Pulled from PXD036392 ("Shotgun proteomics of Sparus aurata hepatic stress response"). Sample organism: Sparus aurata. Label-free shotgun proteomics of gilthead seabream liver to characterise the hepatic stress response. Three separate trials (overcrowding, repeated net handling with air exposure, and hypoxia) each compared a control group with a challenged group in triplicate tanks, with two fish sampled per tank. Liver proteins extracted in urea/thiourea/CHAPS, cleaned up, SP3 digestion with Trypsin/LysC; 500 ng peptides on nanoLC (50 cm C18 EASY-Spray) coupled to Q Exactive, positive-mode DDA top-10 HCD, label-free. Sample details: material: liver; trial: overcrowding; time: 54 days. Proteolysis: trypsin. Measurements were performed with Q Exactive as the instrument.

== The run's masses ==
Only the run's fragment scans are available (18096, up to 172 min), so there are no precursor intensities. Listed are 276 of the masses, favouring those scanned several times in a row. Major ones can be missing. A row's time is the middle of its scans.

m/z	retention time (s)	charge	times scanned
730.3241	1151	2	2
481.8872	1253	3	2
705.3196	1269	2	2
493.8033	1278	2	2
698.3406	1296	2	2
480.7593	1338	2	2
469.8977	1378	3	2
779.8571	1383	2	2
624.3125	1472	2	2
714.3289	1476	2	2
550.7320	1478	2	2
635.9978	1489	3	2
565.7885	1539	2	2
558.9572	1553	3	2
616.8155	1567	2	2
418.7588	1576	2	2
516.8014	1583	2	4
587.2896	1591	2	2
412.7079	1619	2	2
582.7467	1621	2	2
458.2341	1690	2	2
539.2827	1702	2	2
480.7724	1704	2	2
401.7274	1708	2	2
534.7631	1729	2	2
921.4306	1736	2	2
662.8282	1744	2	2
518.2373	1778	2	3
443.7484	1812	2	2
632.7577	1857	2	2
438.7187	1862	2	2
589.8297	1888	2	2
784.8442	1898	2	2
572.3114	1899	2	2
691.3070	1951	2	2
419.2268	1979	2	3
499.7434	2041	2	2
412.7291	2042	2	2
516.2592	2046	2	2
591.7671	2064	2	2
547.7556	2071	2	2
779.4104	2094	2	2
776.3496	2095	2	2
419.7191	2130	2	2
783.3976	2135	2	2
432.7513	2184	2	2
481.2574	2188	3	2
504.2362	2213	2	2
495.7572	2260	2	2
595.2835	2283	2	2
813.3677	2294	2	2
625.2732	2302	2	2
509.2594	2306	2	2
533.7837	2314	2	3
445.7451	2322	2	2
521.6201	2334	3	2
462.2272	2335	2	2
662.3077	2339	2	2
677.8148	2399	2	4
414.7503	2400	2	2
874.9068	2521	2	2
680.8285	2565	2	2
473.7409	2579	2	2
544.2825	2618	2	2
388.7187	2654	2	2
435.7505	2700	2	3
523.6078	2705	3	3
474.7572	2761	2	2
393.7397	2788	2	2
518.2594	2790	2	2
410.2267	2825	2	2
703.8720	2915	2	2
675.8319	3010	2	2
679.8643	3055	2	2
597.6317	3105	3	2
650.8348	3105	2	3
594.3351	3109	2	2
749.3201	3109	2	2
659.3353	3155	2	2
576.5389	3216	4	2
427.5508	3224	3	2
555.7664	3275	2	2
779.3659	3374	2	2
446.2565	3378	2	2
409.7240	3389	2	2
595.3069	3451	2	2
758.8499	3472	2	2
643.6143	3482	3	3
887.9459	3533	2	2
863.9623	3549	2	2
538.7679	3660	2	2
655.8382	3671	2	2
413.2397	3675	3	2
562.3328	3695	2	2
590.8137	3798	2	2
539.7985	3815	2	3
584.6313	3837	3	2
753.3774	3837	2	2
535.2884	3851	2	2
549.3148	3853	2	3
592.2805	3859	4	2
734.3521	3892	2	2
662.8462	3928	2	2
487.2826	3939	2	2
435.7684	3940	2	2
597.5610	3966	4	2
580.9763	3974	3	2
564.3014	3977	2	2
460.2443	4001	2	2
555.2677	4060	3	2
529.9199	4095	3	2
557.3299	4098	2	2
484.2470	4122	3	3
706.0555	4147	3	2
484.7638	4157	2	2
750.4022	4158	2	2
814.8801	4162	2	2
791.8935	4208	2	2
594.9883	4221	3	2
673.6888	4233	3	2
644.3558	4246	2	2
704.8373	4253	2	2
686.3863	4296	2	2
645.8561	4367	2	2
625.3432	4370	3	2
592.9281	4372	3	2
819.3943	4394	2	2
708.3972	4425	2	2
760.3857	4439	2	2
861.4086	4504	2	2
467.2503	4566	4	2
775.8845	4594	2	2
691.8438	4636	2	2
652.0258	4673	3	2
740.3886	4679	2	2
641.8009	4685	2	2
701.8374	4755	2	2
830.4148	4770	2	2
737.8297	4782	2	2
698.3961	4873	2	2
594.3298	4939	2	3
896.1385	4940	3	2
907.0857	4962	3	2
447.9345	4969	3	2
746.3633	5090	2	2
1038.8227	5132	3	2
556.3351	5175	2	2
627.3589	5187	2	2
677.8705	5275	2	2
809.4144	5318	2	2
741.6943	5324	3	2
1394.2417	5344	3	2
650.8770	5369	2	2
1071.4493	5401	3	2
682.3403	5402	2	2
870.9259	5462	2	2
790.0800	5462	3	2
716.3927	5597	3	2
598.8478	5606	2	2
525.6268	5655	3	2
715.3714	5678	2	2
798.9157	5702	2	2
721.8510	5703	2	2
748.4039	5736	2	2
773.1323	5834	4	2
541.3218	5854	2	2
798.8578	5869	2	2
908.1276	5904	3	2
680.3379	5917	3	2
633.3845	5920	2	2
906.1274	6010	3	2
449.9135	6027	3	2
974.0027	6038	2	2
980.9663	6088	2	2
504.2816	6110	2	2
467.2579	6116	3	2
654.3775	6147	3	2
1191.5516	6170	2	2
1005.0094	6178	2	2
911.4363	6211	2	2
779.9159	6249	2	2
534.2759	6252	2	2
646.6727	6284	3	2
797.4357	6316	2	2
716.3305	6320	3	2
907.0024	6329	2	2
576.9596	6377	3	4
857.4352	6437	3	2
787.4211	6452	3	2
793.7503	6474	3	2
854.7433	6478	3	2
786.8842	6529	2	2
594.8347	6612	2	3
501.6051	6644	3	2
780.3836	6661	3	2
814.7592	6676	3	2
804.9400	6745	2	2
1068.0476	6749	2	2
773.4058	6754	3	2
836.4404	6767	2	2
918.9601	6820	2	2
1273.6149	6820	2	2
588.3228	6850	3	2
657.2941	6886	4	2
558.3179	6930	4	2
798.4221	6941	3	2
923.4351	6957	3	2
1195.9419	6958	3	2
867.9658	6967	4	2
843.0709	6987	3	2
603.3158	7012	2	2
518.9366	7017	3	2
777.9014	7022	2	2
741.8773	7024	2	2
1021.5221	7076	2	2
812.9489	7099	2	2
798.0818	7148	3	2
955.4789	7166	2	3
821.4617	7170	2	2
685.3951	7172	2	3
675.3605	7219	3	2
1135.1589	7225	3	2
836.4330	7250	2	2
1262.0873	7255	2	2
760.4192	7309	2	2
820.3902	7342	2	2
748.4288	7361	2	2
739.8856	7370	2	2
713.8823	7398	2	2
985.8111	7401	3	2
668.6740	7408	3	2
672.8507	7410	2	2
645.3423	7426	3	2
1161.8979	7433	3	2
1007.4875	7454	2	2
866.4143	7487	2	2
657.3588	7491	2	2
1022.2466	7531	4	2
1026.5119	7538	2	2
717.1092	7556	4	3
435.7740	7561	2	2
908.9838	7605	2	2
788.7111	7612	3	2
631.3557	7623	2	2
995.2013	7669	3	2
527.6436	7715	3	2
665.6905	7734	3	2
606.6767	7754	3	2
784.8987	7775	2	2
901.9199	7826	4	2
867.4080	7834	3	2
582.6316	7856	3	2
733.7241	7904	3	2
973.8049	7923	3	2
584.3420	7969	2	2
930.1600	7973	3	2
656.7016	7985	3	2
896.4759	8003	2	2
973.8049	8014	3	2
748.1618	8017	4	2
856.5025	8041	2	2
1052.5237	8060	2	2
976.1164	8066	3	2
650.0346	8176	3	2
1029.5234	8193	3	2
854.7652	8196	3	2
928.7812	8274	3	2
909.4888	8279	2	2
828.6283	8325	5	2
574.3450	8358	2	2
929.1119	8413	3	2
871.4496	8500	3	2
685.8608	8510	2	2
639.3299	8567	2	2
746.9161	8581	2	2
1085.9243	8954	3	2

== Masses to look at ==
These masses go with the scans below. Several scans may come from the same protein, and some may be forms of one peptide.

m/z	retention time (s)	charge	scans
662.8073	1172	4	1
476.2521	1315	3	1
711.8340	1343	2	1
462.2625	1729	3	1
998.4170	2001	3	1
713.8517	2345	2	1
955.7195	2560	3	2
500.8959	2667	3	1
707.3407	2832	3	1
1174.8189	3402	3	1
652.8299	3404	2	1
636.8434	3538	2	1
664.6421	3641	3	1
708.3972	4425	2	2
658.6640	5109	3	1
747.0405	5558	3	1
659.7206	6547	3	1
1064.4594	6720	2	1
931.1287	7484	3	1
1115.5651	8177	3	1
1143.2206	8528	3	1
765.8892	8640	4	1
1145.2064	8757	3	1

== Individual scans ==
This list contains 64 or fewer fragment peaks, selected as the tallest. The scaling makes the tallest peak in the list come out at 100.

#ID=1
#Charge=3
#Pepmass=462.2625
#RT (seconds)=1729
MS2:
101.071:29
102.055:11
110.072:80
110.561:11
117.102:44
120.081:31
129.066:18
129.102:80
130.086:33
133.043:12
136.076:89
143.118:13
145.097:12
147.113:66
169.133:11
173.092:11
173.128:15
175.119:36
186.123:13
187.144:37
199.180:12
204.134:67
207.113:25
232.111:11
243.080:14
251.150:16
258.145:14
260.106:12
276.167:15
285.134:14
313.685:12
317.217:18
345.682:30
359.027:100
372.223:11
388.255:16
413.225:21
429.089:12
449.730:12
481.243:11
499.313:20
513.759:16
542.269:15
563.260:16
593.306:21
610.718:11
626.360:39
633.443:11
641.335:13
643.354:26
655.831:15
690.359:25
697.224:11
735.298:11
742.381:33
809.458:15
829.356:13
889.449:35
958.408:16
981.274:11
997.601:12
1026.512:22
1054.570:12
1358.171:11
Peaks accounted for: 147.113 (y1 +K); 204.134 (y2 +G); 317.217 (y3 +L); 388.255 (y4 +A); 997.601 (y10); 499.313 (y10++); 643.354 (y12++ +C(cam)Q); 260.106 (b2 +VC(cam)); 449.730 (b8++); 129.102 (y1-H2O); 130.086 (y1-NH3); 186.123 (y2-H2O); 232.111 (a2); 101.071 (immonium Q); 133.043 (immonium C(cam))
Suggested sequence: VC(cam)QASRPVVALGK
Reliability: almost certain
Apparently also in the isolation window: AGGGIHFTVEHTR/3 at m/z 461.24, with 129.066 (b2); 175.119 (y1); 276.167 (y2); 413.225 (y3); 542.269 (y4); 641.335 (y5); 742.381 (y6); 889.449 (y7); 1026.512 (y8)

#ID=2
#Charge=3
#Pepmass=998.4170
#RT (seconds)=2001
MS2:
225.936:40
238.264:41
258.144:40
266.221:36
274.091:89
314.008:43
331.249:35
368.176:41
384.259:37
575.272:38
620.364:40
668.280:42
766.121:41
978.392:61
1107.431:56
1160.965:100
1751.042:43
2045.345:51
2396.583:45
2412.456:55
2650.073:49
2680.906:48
Peaks accounted for: 978.392 (y8); 1107.431 (y9 +E); 1160.965 (y19++); 258.144 (y2-H2O)
Suggested sequence: KTDEAQPDVKEEEEEEEGEEEEEEK
Reliability: about even

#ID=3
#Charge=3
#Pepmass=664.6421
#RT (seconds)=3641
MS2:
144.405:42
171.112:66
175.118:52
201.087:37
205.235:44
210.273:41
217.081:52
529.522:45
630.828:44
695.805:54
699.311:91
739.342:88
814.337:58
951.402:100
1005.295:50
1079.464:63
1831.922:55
Peaks accounted for: 175.118 (y1 +R); 699.311 (y5); 814.337 (y6 +D); 951.402 (y7 +H); 1079.464 (y8 +Q); 739.342 (y12++); 171.112 (b2 +LG); 217.081 (int. SE)
Suggested sequence: LGQSEPTSLQHDMETYR
Reliability: highly likely

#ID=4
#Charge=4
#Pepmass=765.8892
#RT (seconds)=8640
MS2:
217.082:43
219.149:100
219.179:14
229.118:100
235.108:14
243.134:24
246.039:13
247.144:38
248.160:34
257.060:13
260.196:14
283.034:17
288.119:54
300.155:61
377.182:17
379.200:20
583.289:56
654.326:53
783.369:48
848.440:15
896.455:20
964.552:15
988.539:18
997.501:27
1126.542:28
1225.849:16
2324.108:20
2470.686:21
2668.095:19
Peaks accounted for: -
Suggested sequence: no confident match

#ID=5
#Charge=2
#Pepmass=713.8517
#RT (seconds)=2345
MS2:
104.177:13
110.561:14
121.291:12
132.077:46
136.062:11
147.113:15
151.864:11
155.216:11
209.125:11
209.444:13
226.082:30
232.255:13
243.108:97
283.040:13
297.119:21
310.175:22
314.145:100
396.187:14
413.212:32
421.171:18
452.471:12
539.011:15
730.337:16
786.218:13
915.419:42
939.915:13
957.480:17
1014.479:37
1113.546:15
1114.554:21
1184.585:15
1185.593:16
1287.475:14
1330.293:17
Peaks accounted for: 147.113 (y1 +K); 310.175 (y2 +Y); 730.337 (y5 +YQE); 915.419 (y7 +GQ); 1014.479 (y8 +V); 1113.546 (y9 +V); 1184.585 (y10 +A); 243.108 (b2 +NQ); 314.145 (b3 +A); 413.212 (b4 +V); 226.082 (b2-NH3); 297.119 (b3-NH3); 396.187 (b4-NH3); 421.171 (int. YQE); 1114.554 (y9 iso1); 1185.593 (y10 iso1)
Suggested sequence: NQAVVGQYQEYK
Reliability: almost certain

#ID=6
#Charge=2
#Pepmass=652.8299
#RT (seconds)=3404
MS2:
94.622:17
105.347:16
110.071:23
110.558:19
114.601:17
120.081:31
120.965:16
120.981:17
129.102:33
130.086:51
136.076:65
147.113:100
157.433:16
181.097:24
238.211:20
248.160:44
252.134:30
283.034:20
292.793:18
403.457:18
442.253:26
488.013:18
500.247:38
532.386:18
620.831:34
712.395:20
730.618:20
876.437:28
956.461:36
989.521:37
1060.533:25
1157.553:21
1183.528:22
Peaks accounted for: -
Suggested sequence: unassigned

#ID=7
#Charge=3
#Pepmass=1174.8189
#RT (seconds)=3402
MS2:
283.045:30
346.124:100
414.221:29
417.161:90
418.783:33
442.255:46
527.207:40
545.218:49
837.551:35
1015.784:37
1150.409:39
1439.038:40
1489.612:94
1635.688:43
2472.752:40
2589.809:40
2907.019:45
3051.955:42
Peaks accounted for: 1635.688 (y14); 1489.612 (y25++); 346.124 (b3 +TDE); 417.161 (b4 +A); 545.218 (b5 +Q); 527.207 (b5-H2O)
Suggested sequence: TDEAQPDVKEEEEEEEGEEEEEEKAEEAEK
Reliability: about even

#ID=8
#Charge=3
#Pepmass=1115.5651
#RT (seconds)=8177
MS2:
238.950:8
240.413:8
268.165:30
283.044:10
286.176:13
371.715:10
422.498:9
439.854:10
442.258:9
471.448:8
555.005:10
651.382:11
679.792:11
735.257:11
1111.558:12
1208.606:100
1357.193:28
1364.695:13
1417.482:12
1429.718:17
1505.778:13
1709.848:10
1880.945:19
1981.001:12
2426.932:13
Peaks accounted for: 651.382 (y5); 1111.558 (y10); 1208.606 (y11 +P); 1364.695 (y13 +GV); 1880.945 (y18); 1357.193 (y26++); 286.176 (b3 +ITA); 1981.001 (b20); 268.165 (b3-H2O)
Suggested sequence: ITAMAGSPSPLTTHVLNTGMGVPGSNMALSLYR
Reliability: about even

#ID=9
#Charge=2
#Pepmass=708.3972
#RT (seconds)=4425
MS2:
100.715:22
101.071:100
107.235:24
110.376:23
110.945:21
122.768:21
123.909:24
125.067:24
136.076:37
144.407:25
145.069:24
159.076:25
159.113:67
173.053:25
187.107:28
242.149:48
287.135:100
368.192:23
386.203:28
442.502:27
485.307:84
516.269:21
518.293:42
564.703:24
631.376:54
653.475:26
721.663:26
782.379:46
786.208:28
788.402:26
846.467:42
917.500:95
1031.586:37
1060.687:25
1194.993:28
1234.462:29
Peaks accounted for: 518.293 (y5); 631.376 (y6 +L); 846.467 (y8 +SQ); 917.500 (y9 +A); 159.076 (b2 +SA); 287.135 (b3 +Q); 386.203 (b4 +V); 368.192 (b4-H2O); 101.071 (immonium Q)
Suggested sequence: SAQVLASQLGNSLK
Reliability: almost certain

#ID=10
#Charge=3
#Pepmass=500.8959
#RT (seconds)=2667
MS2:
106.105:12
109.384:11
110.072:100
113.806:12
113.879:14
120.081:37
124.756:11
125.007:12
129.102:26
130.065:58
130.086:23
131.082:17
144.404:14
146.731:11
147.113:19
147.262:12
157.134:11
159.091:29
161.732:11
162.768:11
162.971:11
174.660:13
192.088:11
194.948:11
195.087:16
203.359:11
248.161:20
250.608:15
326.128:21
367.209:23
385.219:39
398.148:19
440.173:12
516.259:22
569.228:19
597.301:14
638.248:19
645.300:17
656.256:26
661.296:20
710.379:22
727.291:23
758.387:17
Peaks accounted for: -
Suggested sequence: unassigned

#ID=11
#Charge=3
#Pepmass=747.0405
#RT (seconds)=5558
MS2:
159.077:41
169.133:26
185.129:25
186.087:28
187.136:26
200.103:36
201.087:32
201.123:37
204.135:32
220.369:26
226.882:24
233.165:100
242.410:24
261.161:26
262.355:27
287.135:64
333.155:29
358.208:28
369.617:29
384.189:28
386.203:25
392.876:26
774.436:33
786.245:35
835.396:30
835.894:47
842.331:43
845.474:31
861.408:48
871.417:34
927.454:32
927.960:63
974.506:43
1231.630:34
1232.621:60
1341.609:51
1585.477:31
Against scan 9, this peptide measures about 823.32 Da heavier. Shared peaks include scan 9's b2, b3 and b4. Moved by the same mass: that scan's y5 to 1341.609 (y11 here).
Peaks accounted for: 842.331 (y6); 1341.609 (y11); 835.396 (y14++ +SQL); 927.454 (y16++ +LA); 159.077 (b2 +SA); 287.135 (b3 +Q); 386.203 (b4 +V); 358.208 (a4); 835.894 (y14++ iso1); 927.960 (y16++ iso1)
Suggested sequence: SAQVLASQLGNSLKDEEMYR
Reliability: highly likely

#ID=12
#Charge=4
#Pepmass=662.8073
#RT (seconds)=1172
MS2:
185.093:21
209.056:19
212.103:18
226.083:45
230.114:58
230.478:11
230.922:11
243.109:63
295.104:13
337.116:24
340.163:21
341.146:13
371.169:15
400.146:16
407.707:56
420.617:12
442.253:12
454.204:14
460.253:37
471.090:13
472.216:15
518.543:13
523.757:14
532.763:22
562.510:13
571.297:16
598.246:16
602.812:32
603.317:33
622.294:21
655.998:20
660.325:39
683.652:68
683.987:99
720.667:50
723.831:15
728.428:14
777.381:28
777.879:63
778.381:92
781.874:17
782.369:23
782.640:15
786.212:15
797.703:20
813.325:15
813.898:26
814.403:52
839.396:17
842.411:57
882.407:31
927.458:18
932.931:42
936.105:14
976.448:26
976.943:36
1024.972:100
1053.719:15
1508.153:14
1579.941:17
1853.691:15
Peaks accounted for: 460.253 (y4); 814.403 (y7 +PQE); 407.707 (y7++); 602.812 (y10++ +RPH); 660.325 (y11++ +D); 781.874 (y13++ +QD); 882.407 (y15++ +SN); 932.931 (y16++ +T); 622.294 (y16+++); 976.448 (y17++ +S); 1024.972 (y18++ +P); 683.652 (y18+++); 243.109 (b2 +NQ); 371.169 (b3 +Q); 472.216 (b4 +T); 226.083 (b2-NH3); 454.204 (b4-H2O); 603.317 (y10++ iso1); 683.987 (y18+++ iso1); 782.369 (y13++ iso1); 976.943 (y17++ iso1)
Suggested sequence: NQQTQPSTSNQDDRPHPQESPTR
Reliability: almost certain

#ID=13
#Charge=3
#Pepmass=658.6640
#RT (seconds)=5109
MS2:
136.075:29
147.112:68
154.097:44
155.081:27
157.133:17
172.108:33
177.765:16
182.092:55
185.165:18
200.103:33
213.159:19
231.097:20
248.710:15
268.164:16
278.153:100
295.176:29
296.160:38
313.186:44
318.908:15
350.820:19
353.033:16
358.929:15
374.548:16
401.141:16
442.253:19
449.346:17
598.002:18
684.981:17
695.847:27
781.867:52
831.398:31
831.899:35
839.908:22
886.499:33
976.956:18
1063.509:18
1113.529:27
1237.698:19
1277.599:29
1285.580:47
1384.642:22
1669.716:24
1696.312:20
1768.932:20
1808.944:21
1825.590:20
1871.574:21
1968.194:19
Peaks accounted for: 147.112 (y1 +K); 278.153 (y2 +M); 1277.599 (y11); 695.847 (y12++ +I); 781.867 (y14++ +GD); 831.398 (y15++ +V); 200.103 (b2 +QA); 313.186 (b3 +L); 182.092 (b2-H2O); 295.176 (b3-H2O); 296.160 (b3-NH3); 839.908 (b16-H2O++); 172.108 (a2); 155.081 (int. PG); 185.165 (int. LV-CO); 213.159 (int. LV); 831.899 (y15++ iso1)
Suggested sequence: QALVGDINTDRPGMLDMK
Reliability: highly likely

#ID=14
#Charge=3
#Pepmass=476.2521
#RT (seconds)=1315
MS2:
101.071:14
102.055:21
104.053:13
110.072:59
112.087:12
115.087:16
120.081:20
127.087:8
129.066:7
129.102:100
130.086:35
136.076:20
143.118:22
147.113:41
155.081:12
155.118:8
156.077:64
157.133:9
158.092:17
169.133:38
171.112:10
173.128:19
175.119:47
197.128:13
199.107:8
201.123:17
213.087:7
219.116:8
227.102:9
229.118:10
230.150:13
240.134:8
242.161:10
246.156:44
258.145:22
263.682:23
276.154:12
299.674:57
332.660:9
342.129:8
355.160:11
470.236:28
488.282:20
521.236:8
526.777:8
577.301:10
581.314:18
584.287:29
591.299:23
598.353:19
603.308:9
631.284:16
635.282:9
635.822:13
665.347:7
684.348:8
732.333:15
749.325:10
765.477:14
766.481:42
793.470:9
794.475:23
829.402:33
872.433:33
Peaks accounted for: 175.119 (y1 +R); 246.156 (y2 +A); 488.282 (y4 +LE); 603.308 (y5 +D); 829.402 (y7 +PE); 635.822 (y11++); 242.161 (b4++); 299.674 (b5++ +D); 470.236 (b8++ +PED); 526.777 (b9++ +L); 591.299 (b10++ +E); 158.092 (y1-NH3); 581.314 (b5-NH3); 342.129 (int. DPE); 102.055 (immonium E); 112.087 (immonium R-NH3)
Suggested sequence: RAVRDPEDLEAR
Reliability: almost certain

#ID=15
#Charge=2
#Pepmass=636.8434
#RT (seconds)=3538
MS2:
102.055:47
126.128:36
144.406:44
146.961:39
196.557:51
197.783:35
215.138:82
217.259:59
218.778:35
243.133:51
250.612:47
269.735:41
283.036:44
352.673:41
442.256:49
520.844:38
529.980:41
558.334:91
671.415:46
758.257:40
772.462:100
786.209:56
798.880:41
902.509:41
Peaks accounted for: 558.334 (y5); 671.415 (y6 +L); 772.462 (y7 +T); 243.133 (b2 +LE); 442.256 (y8-H2O++); 215.138 (a2); 102.055 (immonium E)
Suggested sequence: LEEETLAIAQR
Reliability: highly likely

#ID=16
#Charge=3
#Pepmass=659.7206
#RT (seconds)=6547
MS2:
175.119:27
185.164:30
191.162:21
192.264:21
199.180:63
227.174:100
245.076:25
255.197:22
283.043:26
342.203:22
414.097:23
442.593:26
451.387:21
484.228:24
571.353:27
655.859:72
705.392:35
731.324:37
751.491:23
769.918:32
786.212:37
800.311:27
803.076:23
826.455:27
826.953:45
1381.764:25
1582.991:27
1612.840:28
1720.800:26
Peaks accounted for: 175.119 (y1 +R); 571.353 (y5); 655.859 (y12++); 705.392 (y13++ +V); 769.918 (y14++ +E); 826.455 (y15++ +L); 227.174 (b2 +LL); 199.180 (a2); 342.203 (int. VLE); 826.953 (y15++ iso1)
Suggested sequence: LLVLEVPGVSENRPSVLR
Reliability: highly likely

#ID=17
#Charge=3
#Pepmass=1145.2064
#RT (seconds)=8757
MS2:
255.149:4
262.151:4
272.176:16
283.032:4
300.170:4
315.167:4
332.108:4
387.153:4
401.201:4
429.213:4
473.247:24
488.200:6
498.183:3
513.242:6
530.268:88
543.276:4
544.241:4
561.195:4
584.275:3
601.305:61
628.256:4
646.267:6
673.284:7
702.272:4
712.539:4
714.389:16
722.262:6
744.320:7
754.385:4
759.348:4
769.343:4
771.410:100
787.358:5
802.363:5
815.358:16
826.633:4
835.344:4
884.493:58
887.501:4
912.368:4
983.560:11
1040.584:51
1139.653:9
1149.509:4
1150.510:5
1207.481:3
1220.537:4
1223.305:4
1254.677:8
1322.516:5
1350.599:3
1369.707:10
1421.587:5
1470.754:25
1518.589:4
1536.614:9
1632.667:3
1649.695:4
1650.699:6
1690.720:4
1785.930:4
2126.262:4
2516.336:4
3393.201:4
Peaks accounted for: 262.151 (y2 +SR); 473.247 (y4 +PN); 530.268 (y5 +G); 601.305 (y6 +A); 714.389 (y7 +I); 771.410 (y8 +G); 884.493 (y9 +L); 983.560 (y10 +V); 1040.584 (y11 +G); 1139.653 (y12 +V); 1254.677 (y13 +D); 1369.707 (y14 +D); 1470.754 (y15 +T); 300.170 (b2 +WI); 429.213 (b3 +E); 544.241 (b4 +D); 673.284 (b5 +E); 744.320 (b6 +A); 815.358 (b7 +A); 1207.481 (b11); 1322.516 (b12 +D); 1421.587 (b13 +V); 1536.614 (b14 +D); 1649.695 (b15 +I); 513.242 (y5-NH3); 584.275 (y6-NH3); 754.385 (y8-NH3); 912.368 (b8-H2O); 1518.589 (b14-H2O); 1632.667 (b15-NH3); 272.176 (a2); 787.358 (a7); 315.167 (int. ISN); 332.108 (int. TDD); 387.153 (int. DEAA); 1650.699 (b15 iso1)
Suggested sequence: WIEDEAAN(deam)GGYDVDISNITDDVGVLGIAGPNSR
Reliability: highly likely

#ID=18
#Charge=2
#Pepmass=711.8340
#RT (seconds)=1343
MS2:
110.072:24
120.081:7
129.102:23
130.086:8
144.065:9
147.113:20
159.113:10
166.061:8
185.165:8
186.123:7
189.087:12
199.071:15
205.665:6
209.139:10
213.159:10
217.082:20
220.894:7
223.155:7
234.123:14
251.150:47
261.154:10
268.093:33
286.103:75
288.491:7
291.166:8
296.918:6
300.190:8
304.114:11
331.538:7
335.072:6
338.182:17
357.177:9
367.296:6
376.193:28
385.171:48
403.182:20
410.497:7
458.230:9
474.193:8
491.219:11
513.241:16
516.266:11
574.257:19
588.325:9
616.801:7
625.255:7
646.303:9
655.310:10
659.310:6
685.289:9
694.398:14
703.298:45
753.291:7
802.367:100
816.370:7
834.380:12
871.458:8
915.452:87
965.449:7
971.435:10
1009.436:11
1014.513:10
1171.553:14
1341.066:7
Peaks accounted for: -
Suggested sequence: no reliable match

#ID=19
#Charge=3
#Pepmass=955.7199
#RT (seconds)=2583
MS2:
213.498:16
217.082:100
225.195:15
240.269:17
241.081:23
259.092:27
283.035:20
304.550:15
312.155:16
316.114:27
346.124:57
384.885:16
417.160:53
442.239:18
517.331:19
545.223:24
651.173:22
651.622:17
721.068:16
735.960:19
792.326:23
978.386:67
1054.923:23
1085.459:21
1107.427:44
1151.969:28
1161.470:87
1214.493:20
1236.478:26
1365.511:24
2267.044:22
Peaks accounted for: 792.326 (y6); 978.386 (y8 +GE); 1107.427 (y9 +E); 1236.478 (y10 +E); 1365.511 (y11 +E); 1054.923 (y17++); 217.082 (b2 +TD); 346.124 (b3 +E); 417.160 (b4 +A); 545.223 (b5 +Q); 1151.969 (y19-H2O++); 241.081 (int. EE-H2O); 259.092 (int. EE); 312.155 (int. PDV); 316.114 (int. DEA)
Suggested sequence: TDEAQPDVKEEEEEEEGEEEEEEK
Reliability: highly likely

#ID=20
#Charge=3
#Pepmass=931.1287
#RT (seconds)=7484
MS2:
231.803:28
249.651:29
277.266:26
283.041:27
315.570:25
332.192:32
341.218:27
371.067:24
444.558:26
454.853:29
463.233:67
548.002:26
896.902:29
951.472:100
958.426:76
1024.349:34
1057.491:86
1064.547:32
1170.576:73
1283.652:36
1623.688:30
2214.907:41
Peaks accounted for: 332.192 (y3 +QGK); 463.233 (y4 +M); 951.472 (y9); 1064.547 (y10 +I); 958.426 (b8); 1057.491 (b9 +V); 1170.576 (b10 +I); 1283.652 (b11 +I)
Suggested sequence: DISYHNEVVIISNDQIGGFQVMQGK
Reliability: highly likely

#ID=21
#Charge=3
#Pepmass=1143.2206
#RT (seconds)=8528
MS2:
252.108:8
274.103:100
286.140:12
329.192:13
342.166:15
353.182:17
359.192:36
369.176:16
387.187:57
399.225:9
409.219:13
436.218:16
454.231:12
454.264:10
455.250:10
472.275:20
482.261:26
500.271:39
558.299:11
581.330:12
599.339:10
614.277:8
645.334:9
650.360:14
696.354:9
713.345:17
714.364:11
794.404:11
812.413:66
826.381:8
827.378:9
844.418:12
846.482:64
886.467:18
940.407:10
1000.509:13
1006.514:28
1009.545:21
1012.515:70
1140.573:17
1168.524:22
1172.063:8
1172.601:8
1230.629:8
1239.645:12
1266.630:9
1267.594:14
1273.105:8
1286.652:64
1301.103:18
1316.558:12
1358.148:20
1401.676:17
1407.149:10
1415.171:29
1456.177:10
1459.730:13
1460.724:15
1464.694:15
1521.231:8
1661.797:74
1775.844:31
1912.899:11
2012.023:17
Peaks accounted for: -
Suggested sequence: unidentified

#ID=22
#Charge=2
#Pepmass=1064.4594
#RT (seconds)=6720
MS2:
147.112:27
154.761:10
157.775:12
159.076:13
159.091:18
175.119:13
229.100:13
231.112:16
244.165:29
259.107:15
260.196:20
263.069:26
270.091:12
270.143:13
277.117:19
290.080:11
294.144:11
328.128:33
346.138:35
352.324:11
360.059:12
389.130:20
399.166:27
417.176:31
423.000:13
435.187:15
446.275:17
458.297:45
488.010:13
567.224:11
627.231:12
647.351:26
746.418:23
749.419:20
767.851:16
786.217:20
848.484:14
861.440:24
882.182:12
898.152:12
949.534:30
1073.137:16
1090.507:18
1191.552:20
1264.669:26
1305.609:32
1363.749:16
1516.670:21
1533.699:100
Peaks accounted for: 147.112 (y1 +K); 260.196 (y2 +L); 446.275 (y3 +W); 647.351 (y5 +NS); 746.418 (y6 +V); 861.440 (y7 +D); 1090.507 (y9 +ND); 1191.552 (y10 +T); 1305.609 (y11 +N); 1533.699 (y13 +PM); 277.117 (b2 +EF); 435.187 (b4 +SA); 1516.670 (y13-NH3); 259.107 (b2-H2O); 346.138 (b3-H2O); 417.176 (b4-H2O); 159.076 (int. SA); 229.100 (int. PM); 389.130 (int. C(cam)PM); 159.091 (immonium W)
Suggested sequence: EFSAC(cam)PMNTNDDVNSWLK
Reliability: almost certain
Apparently also in the isolation window: M(ox)DSTANEVESVTVSGFPTLK/2 at m/z 1064.51, with 263.069 (b2); 458.297 (y4); 749.419 (y7); 848.484 (y8); 949.534 (y9); 1264.669 (y12); 1363.749 (y13)

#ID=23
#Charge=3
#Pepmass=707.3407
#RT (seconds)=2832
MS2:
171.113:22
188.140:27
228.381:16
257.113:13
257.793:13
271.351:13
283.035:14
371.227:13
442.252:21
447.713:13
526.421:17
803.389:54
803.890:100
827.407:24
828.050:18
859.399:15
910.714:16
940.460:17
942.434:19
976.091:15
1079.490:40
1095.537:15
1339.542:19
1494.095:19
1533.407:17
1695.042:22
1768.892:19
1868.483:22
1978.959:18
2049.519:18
Against scan 3, the neutral mass is about 128.10 Da heavier. Shared peaks include that scan's b2. Moved by the same mass, divided by the ion's charge: that scan's y5 to 827.407 (y6 here), y6 to 942.434 (y7 here), y7 to 1079.490 (y8 here), y12++ to 803.389 (y13++ here).
Peaks accounted for: 827.407 (y6); 942.434 (y7 +D); 1079.490 (y8 +H); 803.389 (y13++); 171.113 (b2 +LG); 859.399 (y14-NH3++); 803.890 (y13++ iso1)
Suggested sequence: LGQSEPTSLQHDMETYRK
Reliability: highly likely

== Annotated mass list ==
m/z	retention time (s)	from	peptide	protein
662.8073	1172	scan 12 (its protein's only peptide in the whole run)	NQQTQPSTSNQDDRPHPQESPTR	TBXAS1 (rests on one peptide)
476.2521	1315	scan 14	RAVRDPEDLEAR	ADHFE1
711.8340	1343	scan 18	unlabelled	-
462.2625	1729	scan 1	VC(cam)QASRPVVALGK	ECHDC3
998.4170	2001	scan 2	KTDEAQPDVKEEEEEEEGEEEEEEK (uncertain)	CANX, if the peptide is right
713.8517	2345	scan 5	NQAVVGQYQEYK	H6PD
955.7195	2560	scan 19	TDEAQPDVKEEEEEEEGEEEEEEK	CANX
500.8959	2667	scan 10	unlabelled	-
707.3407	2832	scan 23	LGQSEPTSLQHDMETYRK	TKTL2
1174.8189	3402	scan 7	TDEAQPDVKEEEEEEEGEEEEEEKAEEAEK (uncertain)	CANX, if the peptide is right
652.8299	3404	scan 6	unlabelled	-
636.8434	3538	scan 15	LEEETLAIAQR	ECHDC3
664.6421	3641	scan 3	LGQSEPTSLQHDMETYR	TKTL2
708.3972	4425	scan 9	SAQVLASQLGNSLK	H6PD
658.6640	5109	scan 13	QALVGDINTDRPGMLDMK	ACBD7
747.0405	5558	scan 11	SAQVLASQLGNSLKDEEMYR	H6PD
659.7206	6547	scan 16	LLVLEVPGVSENRPSVLR	MOV10
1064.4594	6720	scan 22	EFSAC(cam)PMNTNDDVNSWLK	C11orf54
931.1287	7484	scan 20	DISYHNEVVIISNDQIGGFQVMQGK	H6PD
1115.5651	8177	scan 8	ITAMAGSPSPLTTHVLNTGMGVPGSNMALSLYR (uncertain)	5-hydroxyisourate hydrolase (A0A671UUY3), if the peptide is right
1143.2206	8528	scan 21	unlabelled	-
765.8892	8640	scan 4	unlabelled	-
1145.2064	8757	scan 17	WIEDEAAN(deam)GGYDVDISNITDDVGVLGIAGPNSR	DMGDH

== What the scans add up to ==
- Scans 1 and 15: 2 peptides of Enoyl-CoA hydratase domain-containing protein 3, mitochondrial (ECHDC3, A0A671XYS3). These scans cover residues 218-241 of its 296 residues.
- Scans 3 and 23: 2 peptides of Transketolase (TKTL2, A0A671UQV0). These scans cover residues 187-204 of its 626 residues.
- Scans 5, 9, 11 and 20: 4 peptides of Hexose-6-phosphate dehydrogenase/glucose 1-dehydrogenase (H6PD, A0A671WC99). These scans cover residues 187-206, 311-322 and 520-544 of its 786 residues.